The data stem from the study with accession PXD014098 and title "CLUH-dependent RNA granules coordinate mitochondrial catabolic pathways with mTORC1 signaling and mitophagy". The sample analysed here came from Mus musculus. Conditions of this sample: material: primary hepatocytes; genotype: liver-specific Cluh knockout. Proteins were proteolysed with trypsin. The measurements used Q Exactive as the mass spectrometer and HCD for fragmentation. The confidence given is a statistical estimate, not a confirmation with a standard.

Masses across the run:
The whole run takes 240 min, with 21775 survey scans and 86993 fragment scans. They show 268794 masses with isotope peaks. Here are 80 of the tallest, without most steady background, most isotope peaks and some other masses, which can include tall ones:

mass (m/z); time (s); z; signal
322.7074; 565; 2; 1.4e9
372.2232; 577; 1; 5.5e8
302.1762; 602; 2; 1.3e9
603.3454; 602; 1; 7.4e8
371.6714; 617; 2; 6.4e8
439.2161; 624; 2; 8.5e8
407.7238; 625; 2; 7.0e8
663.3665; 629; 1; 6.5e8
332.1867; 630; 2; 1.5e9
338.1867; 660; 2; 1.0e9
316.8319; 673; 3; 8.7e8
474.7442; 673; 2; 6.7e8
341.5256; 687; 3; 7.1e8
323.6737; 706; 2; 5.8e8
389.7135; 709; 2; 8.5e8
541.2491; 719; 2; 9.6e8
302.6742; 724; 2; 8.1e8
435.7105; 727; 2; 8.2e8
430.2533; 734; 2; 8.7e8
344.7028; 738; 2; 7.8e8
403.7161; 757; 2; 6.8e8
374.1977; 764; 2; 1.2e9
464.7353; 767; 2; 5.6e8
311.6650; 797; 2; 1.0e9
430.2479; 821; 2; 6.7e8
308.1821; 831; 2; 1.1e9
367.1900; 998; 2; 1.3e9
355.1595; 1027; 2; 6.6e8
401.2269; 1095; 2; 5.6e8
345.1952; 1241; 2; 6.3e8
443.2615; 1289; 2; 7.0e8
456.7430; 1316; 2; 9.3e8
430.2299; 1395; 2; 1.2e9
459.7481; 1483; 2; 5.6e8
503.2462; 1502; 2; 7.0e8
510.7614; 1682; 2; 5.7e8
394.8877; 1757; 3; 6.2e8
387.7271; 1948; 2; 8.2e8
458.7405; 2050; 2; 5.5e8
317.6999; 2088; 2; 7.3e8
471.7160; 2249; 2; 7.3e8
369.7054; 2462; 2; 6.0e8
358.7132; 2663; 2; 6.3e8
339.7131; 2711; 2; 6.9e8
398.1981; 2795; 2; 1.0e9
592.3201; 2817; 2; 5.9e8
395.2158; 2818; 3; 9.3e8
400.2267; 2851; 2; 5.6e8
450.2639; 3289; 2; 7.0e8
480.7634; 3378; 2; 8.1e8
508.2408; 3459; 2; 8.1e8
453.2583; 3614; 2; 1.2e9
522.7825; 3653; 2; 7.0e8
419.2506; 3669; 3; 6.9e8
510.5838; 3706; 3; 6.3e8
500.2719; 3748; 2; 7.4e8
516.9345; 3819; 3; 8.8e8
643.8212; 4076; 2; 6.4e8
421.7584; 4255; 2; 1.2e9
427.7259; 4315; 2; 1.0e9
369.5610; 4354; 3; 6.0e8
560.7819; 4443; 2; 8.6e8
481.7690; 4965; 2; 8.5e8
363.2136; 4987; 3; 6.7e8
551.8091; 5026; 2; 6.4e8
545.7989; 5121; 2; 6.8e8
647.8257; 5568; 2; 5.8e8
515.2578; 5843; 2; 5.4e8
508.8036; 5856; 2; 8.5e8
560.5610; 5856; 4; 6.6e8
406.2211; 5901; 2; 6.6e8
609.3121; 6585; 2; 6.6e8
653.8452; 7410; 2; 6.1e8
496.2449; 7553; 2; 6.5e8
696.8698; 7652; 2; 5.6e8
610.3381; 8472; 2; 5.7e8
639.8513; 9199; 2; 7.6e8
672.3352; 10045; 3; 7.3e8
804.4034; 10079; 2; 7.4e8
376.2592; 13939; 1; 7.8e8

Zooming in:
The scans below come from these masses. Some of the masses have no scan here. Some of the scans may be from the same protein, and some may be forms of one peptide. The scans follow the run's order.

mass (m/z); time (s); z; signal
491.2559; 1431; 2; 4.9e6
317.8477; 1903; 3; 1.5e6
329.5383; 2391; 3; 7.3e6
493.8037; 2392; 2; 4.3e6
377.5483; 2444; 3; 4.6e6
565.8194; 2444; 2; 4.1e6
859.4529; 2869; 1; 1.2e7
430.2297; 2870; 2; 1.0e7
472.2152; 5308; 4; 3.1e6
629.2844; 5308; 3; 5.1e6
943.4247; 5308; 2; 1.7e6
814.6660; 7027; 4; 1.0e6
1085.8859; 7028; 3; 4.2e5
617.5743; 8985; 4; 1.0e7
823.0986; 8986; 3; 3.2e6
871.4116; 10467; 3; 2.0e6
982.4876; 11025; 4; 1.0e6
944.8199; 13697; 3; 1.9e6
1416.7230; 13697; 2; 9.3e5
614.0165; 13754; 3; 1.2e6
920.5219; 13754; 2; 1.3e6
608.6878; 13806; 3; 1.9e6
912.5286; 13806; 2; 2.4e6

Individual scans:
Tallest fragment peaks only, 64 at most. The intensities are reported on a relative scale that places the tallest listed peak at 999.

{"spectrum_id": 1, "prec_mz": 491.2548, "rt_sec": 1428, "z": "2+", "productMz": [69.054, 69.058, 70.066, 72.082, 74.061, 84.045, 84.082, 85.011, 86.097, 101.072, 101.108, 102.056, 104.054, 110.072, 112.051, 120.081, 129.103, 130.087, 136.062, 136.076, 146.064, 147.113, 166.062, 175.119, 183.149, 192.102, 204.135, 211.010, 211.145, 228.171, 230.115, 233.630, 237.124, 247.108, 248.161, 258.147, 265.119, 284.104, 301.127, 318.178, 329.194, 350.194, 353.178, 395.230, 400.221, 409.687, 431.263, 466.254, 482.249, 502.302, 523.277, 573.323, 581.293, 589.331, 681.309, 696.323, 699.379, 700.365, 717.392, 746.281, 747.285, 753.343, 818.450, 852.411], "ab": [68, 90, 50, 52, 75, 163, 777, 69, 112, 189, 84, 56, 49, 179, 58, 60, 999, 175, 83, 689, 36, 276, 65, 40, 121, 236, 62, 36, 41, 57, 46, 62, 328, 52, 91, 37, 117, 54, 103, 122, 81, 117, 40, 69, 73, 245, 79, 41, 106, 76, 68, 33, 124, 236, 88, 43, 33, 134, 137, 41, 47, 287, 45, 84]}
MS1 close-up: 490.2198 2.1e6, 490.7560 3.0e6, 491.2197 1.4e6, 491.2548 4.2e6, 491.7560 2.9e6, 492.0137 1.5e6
Assigned peaks:
147.11 y1
204.14 y2
318.18 y3
431.26 y4
502.30 y5
589.33 y6
717.39 y7
265.12 b2
129.10 y1-H2O
130.09 y1-NH3
699.38 y7-H2O
700.37 y7-NH3
350.19 y7-H2O^2
247.11 b2-H2O
237.12 a2
482.25 prec-H2O^2
400.22 internal QSAL
74.06 imm T
84.05 imm Q-NH3
84.08 imm K-NH3
86.10 imm L/I
101.07 imm Q
101.11 imm K
136.08 imm Y
ID: YTQSALNGK, probability 0.99
From: Metalloreductase STEAP4 (Steap4, Q923B6)

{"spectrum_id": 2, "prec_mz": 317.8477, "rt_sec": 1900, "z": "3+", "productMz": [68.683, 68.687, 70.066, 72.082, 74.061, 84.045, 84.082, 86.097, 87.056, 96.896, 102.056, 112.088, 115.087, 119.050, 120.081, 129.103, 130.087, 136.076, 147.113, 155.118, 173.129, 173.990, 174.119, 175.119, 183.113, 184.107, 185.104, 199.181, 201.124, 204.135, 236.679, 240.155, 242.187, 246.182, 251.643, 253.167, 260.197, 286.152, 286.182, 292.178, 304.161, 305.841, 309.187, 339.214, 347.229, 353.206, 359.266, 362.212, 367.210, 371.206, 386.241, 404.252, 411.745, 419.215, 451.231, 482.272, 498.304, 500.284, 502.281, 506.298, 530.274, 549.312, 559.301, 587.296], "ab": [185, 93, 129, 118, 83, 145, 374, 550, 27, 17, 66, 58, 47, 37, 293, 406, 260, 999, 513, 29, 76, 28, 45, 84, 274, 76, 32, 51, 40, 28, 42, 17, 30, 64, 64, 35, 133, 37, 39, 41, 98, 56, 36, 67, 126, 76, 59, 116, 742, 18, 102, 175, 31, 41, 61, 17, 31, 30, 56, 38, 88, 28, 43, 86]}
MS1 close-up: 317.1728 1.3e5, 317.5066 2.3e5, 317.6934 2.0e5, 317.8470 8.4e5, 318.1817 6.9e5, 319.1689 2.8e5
Assigned peaks:
147.11 y1
74.06 y1^2
260.20 y2
347.23 y3
174.12 y3^2
404.25 y4
362.21 y6^2
411.75 y7^2
129.10 y1-H2O
130.09 y1-NH3
242.19 y2-H2O
386.24 y4-H2O
353.21 y6-H2O^2
367.21 b3-H2O
184.11 b3-H2O^2
530.27 b4-H2O
587.30 b5-H2O
102.06 a1
201.12 a2
72.08 imm V
84.05 imm E-H2O
84.08 imm K-NH3
86.10 imm L/I
112.09 imm R-NH3
136.08 imm Y
ID: EVRYGSLK, probability 0.99
From: Receptor expression-enhancing protein 3 (Reep3, Q99KK1)

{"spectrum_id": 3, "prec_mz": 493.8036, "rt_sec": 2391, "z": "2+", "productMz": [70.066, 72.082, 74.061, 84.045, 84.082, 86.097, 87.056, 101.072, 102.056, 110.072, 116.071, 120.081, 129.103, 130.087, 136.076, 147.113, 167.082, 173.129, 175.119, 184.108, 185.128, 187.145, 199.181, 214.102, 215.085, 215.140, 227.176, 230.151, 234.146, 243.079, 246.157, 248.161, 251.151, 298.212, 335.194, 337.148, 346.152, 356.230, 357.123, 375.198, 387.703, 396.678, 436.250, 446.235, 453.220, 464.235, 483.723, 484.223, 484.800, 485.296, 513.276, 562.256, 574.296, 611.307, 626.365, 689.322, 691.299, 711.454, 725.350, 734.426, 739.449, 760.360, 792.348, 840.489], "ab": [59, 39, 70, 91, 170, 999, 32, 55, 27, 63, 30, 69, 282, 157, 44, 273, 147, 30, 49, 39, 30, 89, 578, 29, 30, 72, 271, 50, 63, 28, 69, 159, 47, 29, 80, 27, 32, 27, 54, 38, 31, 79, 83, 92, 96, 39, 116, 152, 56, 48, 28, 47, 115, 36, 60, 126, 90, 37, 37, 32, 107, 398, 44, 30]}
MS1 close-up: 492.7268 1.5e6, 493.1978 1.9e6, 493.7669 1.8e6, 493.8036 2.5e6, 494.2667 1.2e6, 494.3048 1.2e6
Assigned peaks:
147.11 y1
248.16 y2
513.28 b4
626.37 b5
739.45 b6
840.49 b7
129.10 y1-H2O
130.09 y1-NH3
230.15 y2-H2O
711.45 a6
484.80 prec-H2O^2
485.30 prec-NH3^2
74.06 imm T
84.05 imm E-H2O
84.08 imm K-NH3
86.10 imm L/I
87.06 imm N
102.06 imm E
ID: INRELLTK, probability 0.95
From: Probable arginine--tRNA ligase, mitochondrial (Rars2, Q3U186)
Another precursor seems to contribute: LLADQAEAR (2+), giving y1 175.12, b2 227.18, y2 246.16, b3 298.21, y3 375.20, y4 446.24, y5 574.30, y6 689.32, y7 760.36

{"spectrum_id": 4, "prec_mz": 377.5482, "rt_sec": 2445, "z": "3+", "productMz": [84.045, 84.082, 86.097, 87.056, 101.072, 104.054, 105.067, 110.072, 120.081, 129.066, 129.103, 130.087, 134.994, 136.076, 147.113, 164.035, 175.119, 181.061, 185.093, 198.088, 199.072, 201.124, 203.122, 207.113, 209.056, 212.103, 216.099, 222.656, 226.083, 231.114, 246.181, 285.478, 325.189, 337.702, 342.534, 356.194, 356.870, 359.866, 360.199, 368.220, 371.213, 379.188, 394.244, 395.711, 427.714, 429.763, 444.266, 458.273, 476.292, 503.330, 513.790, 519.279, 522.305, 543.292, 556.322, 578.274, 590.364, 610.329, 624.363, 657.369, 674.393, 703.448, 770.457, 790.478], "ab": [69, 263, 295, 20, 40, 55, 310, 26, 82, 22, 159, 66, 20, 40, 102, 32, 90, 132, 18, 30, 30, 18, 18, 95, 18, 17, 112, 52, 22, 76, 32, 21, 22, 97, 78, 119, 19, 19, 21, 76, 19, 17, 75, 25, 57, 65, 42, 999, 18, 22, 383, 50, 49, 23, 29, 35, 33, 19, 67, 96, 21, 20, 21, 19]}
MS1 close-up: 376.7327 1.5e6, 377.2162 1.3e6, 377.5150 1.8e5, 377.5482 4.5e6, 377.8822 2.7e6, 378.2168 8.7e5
Assigned peaks:
175.12 y1
222.66 y3^2
674.39 y5
337.70 y5^2
394.24 y6^2
429.76 y7^2
458.27 y8^2
522.31 y9^2
216.10 b2
556.32 y4-NH3
657.37 y5-NH3
770.46 y6-NH3
513.79 y9-NH3^2
198.09 b2-H2O
199.07 b2-NH3
129.07 internal GA
84.05 imm E-H2O
86.10 imm L/I
101.07 imm Q
ID: SQGAITERLR, probability 0.99
From: Receptor expression-enhancing protein 3 (Reep3, Q99KK1)

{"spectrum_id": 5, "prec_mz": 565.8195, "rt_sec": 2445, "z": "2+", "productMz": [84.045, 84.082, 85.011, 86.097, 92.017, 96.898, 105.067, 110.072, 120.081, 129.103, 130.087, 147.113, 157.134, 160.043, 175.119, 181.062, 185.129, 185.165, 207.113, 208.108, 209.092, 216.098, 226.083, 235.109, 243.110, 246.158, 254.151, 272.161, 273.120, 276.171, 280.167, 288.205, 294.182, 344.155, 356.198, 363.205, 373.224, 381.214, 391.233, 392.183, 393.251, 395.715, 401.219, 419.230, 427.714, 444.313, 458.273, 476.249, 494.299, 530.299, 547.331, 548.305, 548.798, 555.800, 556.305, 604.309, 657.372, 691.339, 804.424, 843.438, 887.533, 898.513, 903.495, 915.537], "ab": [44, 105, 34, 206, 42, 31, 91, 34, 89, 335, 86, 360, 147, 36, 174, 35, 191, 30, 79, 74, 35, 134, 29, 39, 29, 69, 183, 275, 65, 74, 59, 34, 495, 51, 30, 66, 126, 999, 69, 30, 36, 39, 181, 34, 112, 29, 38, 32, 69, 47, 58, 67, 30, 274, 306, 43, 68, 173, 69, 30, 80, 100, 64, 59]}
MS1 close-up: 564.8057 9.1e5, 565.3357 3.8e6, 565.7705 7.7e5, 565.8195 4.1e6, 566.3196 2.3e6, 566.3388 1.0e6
Same neutral mass as scan 4, in a different charge state and at about the same time. Shared peaks include scan 4's b2, y1 and y8^2.
Assigned peaks:
175.12 y1
288.21 y2
915.54 y8
458.27 y8^2
216.10 b2
273.12 b3
344.16 b4
843.44 b8
657.37 y5-NH3
898.51 y8-NH3
84.05 imm E-H2O
86.10 imm L/I
ID: SQGAITERLR, probability 0.90
From: Receptor expression-enhancing protein 3 (Reep3, Q99KK1)
Another precursor seems to contribute: QPVLSQTEAR (2+), giving y2 246.16, y4 476.25, y5 604.31, y6 691.34, y7 804.42, y8 903.50

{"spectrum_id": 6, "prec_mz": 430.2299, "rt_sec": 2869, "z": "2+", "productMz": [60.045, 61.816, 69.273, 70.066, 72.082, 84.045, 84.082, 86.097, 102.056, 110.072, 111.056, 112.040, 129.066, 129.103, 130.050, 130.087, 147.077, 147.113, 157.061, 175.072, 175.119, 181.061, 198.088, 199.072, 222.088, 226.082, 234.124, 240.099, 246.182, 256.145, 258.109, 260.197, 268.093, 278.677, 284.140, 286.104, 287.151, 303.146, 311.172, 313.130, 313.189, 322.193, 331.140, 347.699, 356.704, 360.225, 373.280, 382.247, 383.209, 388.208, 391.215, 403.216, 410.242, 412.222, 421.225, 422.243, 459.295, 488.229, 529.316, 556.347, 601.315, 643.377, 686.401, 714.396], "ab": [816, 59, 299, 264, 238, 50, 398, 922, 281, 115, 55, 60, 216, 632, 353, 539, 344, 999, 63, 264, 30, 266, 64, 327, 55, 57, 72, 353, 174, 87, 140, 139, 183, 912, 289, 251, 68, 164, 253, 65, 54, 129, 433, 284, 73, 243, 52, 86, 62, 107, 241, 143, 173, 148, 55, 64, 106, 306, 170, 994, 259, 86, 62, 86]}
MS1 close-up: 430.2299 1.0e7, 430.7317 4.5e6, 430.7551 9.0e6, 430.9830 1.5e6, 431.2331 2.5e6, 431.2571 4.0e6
Assigned peaks:
147.11 y1
246.18 y2
360.23 y3
459.30 y4
556.35 y5
278.68 y5^2
643.38 y6
322.19 y6^2
130.05 b1
129.10 y1-H2O
130.09 y1-NH3
313.19 y6-H2O^2
356.70 y7-H2O^2
199.07 b2-H2O
286.10 b3-H2O
102.06 a1
421.23 prec-H2O^2
311.17 internal PVN
410.24 internal PVNV
60.05 imm S
70.07 imm P
72.08 imm V
84.08 imm K-NH3
ID: (+42.01)-SSSPVNVK, probability 0.99
From: Heterogeneous nuclear ribonucleoprotein U (Hnrnpu, Q8VEK3)

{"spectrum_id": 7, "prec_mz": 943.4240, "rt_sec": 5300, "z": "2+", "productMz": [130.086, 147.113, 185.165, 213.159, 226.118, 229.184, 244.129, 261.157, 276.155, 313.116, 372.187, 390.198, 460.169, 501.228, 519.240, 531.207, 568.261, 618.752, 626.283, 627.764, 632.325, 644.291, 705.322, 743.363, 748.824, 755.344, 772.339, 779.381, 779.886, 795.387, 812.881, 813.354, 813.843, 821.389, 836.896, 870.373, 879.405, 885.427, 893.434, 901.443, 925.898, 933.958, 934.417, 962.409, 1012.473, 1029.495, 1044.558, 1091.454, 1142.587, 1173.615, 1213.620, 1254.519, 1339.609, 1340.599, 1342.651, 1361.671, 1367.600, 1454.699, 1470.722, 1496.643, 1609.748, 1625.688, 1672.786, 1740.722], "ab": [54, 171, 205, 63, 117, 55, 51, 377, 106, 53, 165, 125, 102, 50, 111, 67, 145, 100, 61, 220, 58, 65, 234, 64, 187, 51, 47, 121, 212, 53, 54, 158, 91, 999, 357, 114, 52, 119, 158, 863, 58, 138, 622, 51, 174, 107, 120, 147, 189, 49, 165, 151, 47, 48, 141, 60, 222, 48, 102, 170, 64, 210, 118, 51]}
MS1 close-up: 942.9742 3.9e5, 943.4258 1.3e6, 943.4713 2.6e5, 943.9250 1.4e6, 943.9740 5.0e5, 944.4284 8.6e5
Assigned peaks:
147.11 y1
261.16 y2
390.20 y3
519.24 y4
632.33 y5
795.39 y6
821.39 y13^2
962.41 b8
1091.45 b9
1254.52 b10
627.76 b10^2
1367.60 b11
1496.64 b12
748.82 b12^2
1625.69 b13
813.35 b13^2
870.37 b14^2
130.09 y1-NH3
244.13 y2-NH3
372.19 y3-H2O
501.23 y4-H2O
812.88 y13-NH3^2
618.75 b10-H2O^2
1339.61 a11
934.42 prec-H2O^2
ID: EDHGRGYFEYIEENK, probability 0.99
From: Heterogeneous nuclear ribonucleoprotein U (Hnrnpu, Q8VEK3)

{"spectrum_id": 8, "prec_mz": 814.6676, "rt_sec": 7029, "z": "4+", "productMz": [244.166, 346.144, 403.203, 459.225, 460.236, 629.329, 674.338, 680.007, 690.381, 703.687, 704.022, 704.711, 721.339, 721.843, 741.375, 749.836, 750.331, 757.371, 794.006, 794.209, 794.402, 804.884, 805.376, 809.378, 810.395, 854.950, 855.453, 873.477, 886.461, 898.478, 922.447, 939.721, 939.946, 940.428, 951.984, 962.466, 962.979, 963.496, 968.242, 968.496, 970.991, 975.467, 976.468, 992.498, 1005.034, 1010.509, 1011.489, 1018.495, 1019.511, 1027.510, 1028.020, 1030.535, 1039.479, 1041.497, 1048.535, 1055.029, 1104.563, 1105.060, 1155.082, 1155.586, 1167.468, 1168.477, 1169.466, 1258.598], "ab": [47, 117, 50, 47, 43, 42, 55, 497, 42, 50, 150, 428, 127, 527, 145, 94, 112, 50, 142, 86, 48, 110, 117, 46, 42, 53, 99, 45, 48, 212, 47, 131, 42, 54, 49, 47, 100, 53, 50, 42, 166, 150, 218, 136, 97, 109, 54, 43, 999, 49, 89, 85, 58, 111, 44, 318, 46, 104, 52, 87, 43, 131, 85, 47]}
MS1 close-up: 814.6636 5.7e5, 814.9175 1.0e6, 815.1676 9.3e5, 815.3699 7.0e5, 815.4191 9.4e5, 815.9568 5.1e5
Assigned peaks:
690.38 y6
403.20 y7^2
460.24 y9^2
922.45 y18^2
970.99 y19^2
1019.51 y20^2
680.01 y20^3
1055.03 y21^2
703.69 y21^3
1104.56 y22^2
1155.08 y23^2
1048.54 b11
962.47 y19-NH3^2
1010.51 y20-H2O^2
1030.54 b11-H2O
1105.06 y22^2 iso1
1155.59 y23^2 iso1
ID: SSGPTSLFAVTVAPPGARQGQQQAGGDGKTEQK, probability 0.90
From: Heterogeneous nuclear ribonucleoprotein U (Hnrnpu, Q8VEK3)

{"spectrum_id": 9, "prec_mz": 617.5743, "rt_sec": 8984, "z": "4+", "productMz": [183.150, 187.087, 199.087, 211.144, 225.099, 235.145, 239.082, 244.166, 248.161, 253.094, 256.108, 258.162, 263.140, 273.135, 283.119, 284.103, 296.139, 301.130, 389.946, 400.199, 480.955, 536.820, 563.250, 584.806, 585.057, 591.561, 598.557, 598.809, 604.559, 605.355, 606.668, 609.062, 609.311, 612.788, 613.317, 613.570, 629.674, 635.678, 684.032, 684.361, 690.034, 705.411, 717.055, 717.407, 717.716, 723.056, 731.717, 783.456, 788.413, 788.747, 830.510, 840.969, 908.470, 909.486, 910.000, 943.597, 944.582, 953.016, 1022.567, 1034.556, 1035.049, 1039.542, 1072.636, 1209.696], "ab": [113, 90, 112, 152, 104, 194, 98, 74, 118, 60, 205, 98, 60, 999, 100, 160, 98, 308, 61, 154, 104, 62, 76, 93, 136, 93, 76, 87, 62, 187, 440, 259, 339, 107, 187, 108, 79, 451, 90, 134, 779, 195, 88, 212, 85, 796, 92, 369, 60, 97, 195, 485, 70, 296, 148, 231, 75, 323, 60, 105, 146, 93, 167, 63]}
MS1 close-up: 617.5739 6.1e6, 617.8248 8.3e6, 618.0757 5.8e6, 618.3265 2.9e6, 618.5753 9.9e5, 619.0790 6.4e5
Assigned peaks:
248.16 y2
830.51 y7
943.60 y8
1072.64 y9
536.82 y9^2
1209.70 y10
605.36 y10^2
705.41 y12^2
783.46 y14^2
840.97 y15^2
606.67 y16^3
953.02 y17^2
635.68 y17^3
1034.56 y18^2
690.03 y18^3
723.06 y19^3
301.13 b2
400.20 b3
283.12 b2-H2O
284.10 b2-NH3
273.14 a2
613.32 prec-NH3^4
225.10 internal SH
235.15 internal VY-CO
253.09 internal HD
263.14 internal VY
613.57 prec-NH3^4 iso1
1035.05 y18^2 iso1
ID: NWVYSHDGVSLHELLARELTK, probability 0.99
From: Frataxin, mitochondrial (Fxn, O35943)

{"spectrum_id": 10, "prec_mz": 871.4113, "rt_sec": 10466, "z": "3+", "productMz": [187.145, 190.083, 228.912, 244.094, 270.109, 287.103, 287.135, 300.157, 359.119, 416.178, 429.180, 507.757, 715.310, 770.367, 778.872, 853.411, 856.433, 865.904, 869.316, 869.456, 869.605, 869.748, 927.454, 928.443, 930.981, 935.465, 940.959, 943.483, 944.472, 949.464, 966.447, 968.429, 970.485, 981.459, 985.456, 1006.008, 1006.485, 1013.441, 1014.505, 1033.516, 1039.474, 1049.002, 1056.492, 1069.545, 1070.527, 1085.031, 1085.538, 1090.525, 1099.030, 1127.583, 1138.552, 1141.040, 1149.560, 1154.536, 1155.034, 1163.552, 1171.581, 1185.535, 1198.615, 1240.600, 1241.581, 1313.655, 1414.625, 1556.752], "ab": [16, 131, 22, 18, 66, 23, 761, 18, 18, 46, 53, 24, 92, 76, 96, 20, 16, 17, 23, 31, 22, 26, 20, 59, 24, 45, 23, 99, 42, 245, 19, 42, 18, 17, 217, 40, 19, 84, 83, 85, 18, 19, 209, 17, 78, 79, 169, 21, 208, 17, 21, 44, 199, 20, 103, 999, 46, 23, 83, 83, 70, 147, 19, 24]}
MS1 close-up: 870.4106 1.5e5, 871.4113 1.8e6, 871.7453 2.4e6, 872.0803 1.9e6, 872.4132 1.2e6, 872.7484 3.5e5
Assigned peaks:
190.08 y2
287.14 y3
416.18 y4
715.31 y7
985.46 y10
1056.49 y11
1185.54 y12
300.16 b3
1014.51 b9
507.76 b9^2
1085.54 b10
1313.66 b12
1556.75 b14
778.87 b14^2
949.46 b18^2
1033.52 b20^2
1099.03 b21^2
1163.55 b22^2
1240.60 b24^2
270.11 y3-NH3
968.43 y10-NH3
1039.47 y11-NH3
770.37 b14-NH3^2
940.96 b18-NH3^2
1090.53 b21-NH3^2
1155.03 b22-NH3^2
244.09 internal NE
359.12 internal DNE
429.18 internal PAME
ID: ADLMDRLQAALDNEAGGRPAMEPGN, probability 0.99
From: Heterogeneous nuclear ribonucleoprotein U (Hnrnpu, Q8VEK3)

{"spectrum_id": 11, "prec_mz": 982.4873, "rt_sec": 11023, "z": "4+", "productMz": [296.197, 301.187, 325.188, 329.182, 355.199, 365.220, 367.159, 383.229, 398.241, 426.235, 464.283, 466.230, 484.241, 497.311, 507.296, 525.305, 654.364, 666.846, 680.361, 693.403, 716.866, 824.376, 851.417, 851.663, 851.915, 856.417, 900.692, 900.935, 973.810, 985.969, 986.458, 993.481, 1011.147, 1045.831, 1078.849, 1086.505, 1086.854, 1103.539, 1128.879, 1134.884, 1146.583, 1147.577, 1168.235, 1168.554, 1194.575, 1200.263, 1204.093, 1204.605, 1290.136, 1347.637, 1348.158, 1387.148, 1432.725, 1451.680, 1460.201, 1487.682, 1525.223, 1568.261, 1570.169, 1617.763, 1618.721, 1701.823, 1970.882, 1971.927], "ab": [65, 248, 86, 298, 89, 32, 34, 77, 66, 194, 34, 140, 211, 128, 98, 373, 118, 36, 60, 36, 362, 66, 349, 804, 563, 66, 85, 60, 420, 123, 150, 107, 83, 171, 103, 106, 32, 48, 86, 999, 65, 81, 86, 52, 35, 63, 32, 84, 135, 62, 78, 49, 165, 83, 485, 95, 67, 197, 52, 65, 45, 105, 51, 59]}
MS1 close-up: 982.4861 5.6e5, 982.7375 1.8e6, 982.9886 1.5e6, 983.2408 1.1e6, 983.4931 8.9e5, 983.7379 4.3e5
Assigned peaks:
507.30 y4
654.36 y5
856.42 y7
993.48 y8
1432.73 y12
716.87 y12^2
1146.58 y19^2
1204.09 y20^2
1290.14 y22^2
1347.64 y23^2
1460.20 y25^2
973.81 y25^3
1568.26 y27^2
1045.83 y27^3
1617.76 y28^2
1078.85 y28^3
1701.82 y30^2
1134.88 y30^3
1200.26 y32^3
329.18 b4
426.24 b5
525.31 b6
693.40 b8
1103.54 y9-H2O
1451.68 y25-NH3^2
1618.72 b17-NH3
301.19 a4
398.24 a5
497.31 a6
325.19 internal GAPV
355.20 internal PAVS
365.22 internal APVP
484.24 internal PAVSE
1204.61 y20^2 iso1
ID: VTGAPVPAVSEPQDGDDFQSRILDTPLQHSDFFNVK, probability 0.90
From: Small ribosomal subunit protein uS2m (Mrps2, Q924T2)

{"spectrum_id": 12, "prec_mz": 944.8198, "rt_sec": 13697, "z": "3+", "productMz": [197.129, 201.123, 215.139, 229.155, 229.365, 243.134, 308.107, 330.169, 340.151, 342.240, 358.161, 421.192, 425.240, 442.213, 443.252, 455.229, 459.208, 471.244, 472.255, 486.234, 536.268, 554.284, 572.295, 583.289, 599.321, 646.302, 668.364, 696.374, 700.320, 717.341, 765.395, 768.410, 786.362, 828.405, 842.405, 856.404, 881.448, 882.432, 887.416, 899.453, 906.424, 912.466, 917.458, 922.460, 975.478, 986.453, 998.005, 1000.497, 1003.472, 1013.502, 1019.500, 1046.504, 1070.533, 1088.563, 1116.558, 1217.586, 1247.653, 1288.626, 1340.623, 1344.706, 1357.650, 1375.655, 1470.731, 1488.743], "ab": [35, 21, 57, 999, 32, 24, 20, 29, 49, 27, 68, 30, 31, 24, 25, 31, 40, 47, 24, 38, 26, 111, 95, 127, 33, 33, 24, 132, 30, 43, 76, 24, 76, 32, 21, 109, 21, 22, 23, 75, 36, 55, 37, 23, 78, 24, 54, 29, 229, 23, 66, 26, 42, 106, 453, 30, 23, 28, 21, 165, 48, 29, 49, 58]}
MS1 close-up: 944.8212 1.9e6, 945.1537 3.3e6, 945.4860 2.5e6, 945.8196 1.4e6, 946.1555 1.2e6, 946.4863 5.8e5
Assigned peaks:
229.16 y2
342.24 y3
1247.65 y10
1344.71 y11
243.13 b2
358.16 b3
471.24 b4
572.30 b5
768.41 b7
899.45 b8
1013.50 b9
1070.53 b10
1217.59 b11
1288.63 b12
1375.66 b13
1488.74 b14
340.15 b3-H2O
554.28 b5-H2O
881.45 b8-H2O
1357.65 b13-H2O
1470.73 b14-H2O
215.14 a2
330.17 a3
443.25 a4
197.13 internal PV
201.12 internal SL
308.11 internal C(+57.02)F
421.19 internal LC(+57.02)F
442.21 internal PVMN
455.23 internal PPPY
486.23 internal PPYQ
583.29 internal PPPYQ
599.32 internal PPYQL
646.30 internal PVMNGF
696.37 internal PPPYQL
ID: EIDITPVMNGFASLPPPYQLC(+57.02)FIPL, probability 0.99
From: Cytochrome P450 2C29 (Cyp2c29, Q64458)

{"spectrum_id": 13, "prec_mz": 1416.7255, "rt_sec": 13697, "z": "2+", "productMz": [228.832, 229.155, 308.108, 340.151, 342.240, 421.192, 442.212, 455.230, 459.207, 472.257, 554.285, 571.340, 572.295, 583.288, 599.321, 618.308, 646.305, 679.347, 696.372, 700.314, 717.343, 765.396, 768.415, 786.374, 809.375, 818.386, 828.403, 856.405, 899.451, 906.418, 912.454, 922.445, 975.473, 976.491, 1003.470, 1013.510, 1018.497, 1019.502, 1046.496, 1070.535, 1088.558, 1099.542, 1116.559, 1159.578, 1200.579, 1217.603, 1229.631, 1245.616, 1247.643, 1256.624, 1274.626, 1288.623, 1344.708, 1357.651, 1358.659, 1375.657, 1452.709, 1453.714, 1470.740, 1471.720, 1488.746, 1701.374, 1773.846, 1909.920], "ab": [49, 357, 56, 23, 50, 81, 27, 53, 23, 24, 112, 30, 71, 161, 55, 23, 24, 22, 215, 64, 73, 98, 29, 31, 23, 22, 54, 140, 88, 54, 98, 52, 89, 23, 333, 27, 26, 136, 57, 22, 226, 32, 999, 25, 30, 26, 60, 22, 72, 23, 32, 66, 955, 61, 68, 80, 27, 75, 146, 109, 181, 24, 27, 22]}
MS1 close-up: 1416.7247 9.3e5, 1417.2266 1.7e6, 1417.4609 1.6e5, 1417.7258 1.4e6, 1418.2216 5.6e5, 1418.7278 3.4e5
Same neutral mass as scan 12, in a different charge state and at about the same time. Shared peaks include scan 12's b11, b12, b13, b14, y2, y3, y10 and y11.
Assigned peaks:
229.16 y2
342.24 y3
1247.64 y10
1344.71 y11
572.30 b5
768.42 b7
899.45 b8
1013.51 b9
1070.54 b10
1217.60 b11
1288.62 b12
1375.66 b13
1488.75 b14
340.15 b3-H2O
554.29 b5-H2O
1200.58 b11-NH3
1357.65 b13-H2O
1470.74 b14-H2O
1471.72 b14-NH3
421.19 internal LC(+57.02)F
442.21 internal PVMN
455.23 internal PPPY
583.29 internal PPPYQ
599.32 internal PPYQL
646.31 internal PVMNGF
696.37 internal PPPYQL
1358.66 b13-H2O iso1
ID: EIDITPVMNGFASLPPPYQLC(+57.02)FIPL, probability 0.99
From: Cytochrome P450 2C29 (Cyp2c29, Q64458)

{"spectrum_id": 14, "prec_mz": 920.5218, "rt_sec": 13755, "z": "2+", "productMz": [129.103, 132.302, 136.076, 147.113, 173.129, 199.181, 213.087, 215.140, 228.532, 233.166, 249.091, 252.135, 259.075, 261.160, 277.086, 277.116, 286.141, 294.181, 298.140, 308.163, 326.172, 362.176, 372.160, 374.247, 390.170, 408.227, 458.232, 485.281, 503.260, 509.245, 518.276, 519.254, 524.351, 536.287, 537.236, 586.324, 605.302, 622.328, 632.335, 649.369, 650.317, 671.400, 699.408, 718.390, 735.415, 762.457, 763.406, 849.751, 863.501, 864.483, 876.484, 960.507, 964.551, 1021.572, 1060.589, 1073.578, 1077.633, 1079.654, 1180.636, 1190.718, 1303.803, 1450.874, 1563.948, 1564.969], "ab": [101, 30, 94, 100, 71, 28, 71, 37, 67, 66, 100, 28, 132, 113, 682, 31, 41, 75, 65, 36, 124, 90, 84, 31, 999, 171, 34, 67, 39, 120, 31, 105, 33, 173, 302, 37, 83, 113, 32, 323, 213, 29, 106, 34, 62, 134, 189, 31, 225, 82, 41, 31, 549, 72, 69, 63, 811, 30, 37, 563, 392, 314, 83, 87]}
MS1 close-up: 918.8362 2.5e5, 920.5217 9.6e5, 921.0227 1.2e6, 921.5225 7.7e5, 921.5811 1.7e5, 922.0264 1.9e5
Assigned peaks:
147.11 y1
294.18 y2
408.23 y3
536.29 y4
649.37 y5
762.46 y6
863.50 y7
964.55 y8
1077.63 y9
1190.72 y10
1303.80 y11
1450.87 y12
1563.95 y13
277.09 b2
390.17 b3
537.24 b4
650.32 b5
763.41 b6
876.48 b7
129.10 y1-H2O
518.28 y4-H2O
519.25 y4-NH3
632.34 y5-NH3
213.09 b2-CH4SO
259.08 b2-H2O
326.17 b3-CH4SO
372.16 b3-H2O
586.32 b5-CH4SO
699.41 b6-CH4SO
1060.59 b9-H2O
249.09 a2
362.18 a3
509.25 a4
622.33 a5
735.42 a6
215.14 internal LT
233.17 internal LF-CO
261.16 internal LF
374.25 internal LFL
503.26 internal LQNF
ID: M(+15.99)ELFLILTTILQNFK, probability 0.99
From: Cytochrome P450 2C29 (Cyp2c29, Q64458) (or a close relative)

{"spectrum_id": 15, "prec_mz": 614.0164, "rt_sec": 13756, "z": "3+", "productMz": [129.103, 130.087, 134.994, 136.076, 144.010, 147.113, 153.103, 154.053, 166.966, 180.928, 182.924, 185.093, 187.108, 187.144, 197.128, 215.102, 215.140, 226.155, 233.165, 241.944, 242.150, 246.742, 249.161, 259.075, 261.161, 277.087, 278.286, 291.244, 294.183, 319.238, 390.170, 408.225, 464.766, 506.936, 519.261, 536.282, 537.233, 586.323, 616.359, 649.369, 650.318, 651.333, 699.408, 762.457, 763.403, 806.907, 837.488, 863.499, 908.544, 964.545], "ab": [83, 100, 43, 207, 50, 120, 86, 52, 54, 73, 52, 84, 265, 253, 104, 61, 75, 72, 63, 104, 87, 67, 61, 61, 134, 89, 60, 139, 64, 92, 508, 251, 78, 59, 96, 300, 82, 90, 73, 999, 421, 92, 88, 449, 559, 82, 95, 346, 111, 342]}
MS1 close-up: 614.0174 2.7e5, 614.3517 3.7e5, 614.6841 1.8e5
Same neutral mass as scan 14, in a different charge state and at about the same time. Recurring here: scan 14's y1, y2, y3, y4, y5, y6, y7 and y8.
Assigned peaks:
147.11 y1
294.18 y2
408.23 y3
536.28 y4
649.37 y5
762.46 y6
863.50 y7
964.55 y8
277.09 b2
390.17 b3
537.23 b4
650.32 b5
763.40 b6
129.10 y1-H2O
130.09 y1-NH3
519.26 y4-NH3
259.08 b2-H2O
586.32 b5-CH4SO
699.41 b6-CH4SO
187.14 internal LT-CO
197.13 internal LT-H2O
215.14 internal LT
233.17 internal LF-CO
242.15 internal LQ
261.16 internal LF
ID: M(+15.99)ELFLILTTILQNFK, probability 0.99
From: Cytochrome P450 2C29 (Cyp2c29, Q64458) (or a close relative)

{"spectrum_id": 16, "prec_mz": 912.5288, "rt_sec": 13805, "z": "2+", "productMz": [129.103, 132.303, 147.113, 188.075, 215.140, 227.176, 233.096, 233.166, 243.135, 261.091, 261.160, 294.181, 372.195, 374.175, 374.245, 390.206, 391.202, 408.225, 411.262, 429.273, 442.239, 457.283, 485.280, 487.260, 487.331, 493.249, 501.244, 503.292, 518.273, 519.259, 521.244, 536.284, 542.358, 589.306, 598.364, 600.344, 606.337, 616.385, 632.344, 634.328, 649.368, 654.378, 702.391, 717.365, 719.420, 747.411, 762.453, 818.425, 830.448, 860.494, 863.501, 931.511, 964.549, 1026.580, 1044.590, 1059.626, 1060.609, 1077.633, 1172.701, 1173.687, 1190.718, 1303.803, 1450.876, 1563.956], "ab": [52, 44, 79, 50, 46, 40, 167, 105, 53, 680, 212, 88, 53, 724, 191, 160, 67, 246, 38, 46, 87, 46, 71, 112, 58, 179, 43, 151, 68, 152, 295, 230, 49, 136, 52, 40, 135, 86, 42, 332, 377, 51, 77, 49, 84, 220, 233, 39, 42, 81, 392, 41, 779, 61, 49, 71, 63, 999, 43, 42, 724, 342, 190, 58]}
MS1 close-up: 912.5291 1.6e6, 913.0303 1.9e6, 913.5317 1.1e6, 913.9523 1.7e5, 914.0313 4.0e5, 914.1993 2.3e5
Compared with scan 15, the neutral mass is about 15.98 Da lighter. Shared peaks include that scan's y1, y2, y3, y4, y5, y6, y7 and y8. Shifted by that mass: that scan's b3 to 374.18, b4 to 521.24, b5 to 634.33, b6 to 747.41.
Assigned peaks:
147.11 y1
294.18 y2
408.23 y3
536.28 y4
649.37 y5
762.45 y6
863.50 y7
964.55 y8
1077.63 y9
1190.72 y10
1303.80 y11
1450.88 y12
1563.96 y13
261.09 b2
374.18 b3
521.24 b4
634.33 b5
747.41 b6
860.49 b7
129.10 y1-H2O
391.20 y3-NH3
518.27 y4-H2O
519.26 y4-NH3
632.34 y5-NH3
1059.63 y9-H2O
1060.61 y9-NH3
1172.70 y10-H2O
1173.69 y10-NH3
1044.59 b9-H2O
233.10 a2
493.25 a4
606.34 a5
719.42 a6
215.14 internal LT
227.18 internal LI
233.17 internal LF-CO
243.14 internal EL
261.16 internal LF
372.20 internal ELF-H2O
374.25 internal LFL
390.21 internal ELF
429.27 internal ILTT
487.33 internal LFLI
ID: MELFLILTTILQNFK, probability 0.90
From: Cytochrome P450 2C29 (Cyp2c29, Q64458) (or a close relative)

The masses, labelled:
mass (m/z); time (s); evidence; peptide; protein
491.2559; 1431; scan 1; YTQSALNGK; Steap4
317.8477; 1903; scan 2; EVRYGSLK; Reep3
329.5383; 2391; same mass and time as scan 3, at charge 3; INRELLTK; Rars2
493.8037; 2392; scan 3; INRELLTK; Rars2
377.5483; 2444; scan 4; SQGAITERLR; Reep3
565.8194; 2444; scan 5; SQGAITERLR; Reep3
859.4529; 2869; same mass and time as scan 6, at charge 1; (+42.01)-SSSPVNVK; Hnrnpu
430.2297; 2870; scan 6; (+42.01)-SSSPVNVK; Hnrnpu
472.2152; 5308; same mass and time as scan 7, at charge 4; EDHGRGYFEYIEENK; Hnrnpu
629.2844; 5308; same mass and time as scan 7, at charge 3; EDHGRGYFEYIEENK; Hnrnpu
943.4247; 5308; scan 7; EDHGRGYFEYIEENK; Hnrnpu
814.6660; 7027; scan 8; SSGPTSLFAVTVAPPGARQGQQQAGGDGKTEQK; Hnrnpu
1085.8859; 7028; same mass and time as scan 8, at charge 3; SSGPTSLFAVTVAPPGARQGQQQAGGDGKTEQK; Hnrnpu
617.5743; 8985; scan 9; NWVYSHDGVSLHELLARELTK; Fxn
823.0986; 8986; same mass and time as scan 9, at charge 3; NWVYSHDGVSLHELLARELTK; Fxn
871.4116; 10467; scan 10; ADLMDRLQAALDNEAGGRPAMEPGN; Hnrnpu
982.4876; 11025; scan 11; VTGAPVPAVSEPQDGDDFQSRILDTPLQHSDFFNVK; Mrps2
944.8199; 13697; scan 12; EIDITPVMNGFASLPPPYQLC(+57.02)FIPL; Cyp2c29
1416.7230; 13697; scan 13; EIDITPVMNGFASLPPPYQLC(+57.02)FIPL; Cyp2c29
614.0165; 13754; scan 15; M(+15.99)ELFLILTTILQNFK; Cyp2c29 (or a close relative)
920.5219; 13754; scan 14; M(+15.99)ELFLILTTILQNFK; Cyp2c29 (or a close relative)
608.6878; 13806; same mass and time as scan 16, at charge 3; MELFLILTTILQNFK; Cyp2c29 (or a close relative)
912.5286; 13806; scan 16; MELFLILTTILQNFK; Cyp2c29 (or a close relative)

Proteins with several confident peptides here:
- Scans 2, 4 and 5: 2 peptides of Receptor expression-enhancing protein 3 (Reep3, Q99KK1). These scans cover residues 140-149 and 236-243 of its 254 residues.
- Scans 6, 7, 8 and 10: 4 peptides of Heterogeneous nuclear ribonucleoprotein U (Hnrnpu, Q8VEK3). These scans cover residues 2-9, 32-56, 182-214 and 227-241 of its 800 residues.
- Scans 12, 13, 14, 15 and 16: 2 peptides of Cytochrome P450 2C29 (Cyp2c29, Q64458). These scans cover residues 443-457 and 466-490 of its 490 residues. 1 of the peptides could also come from a close relative.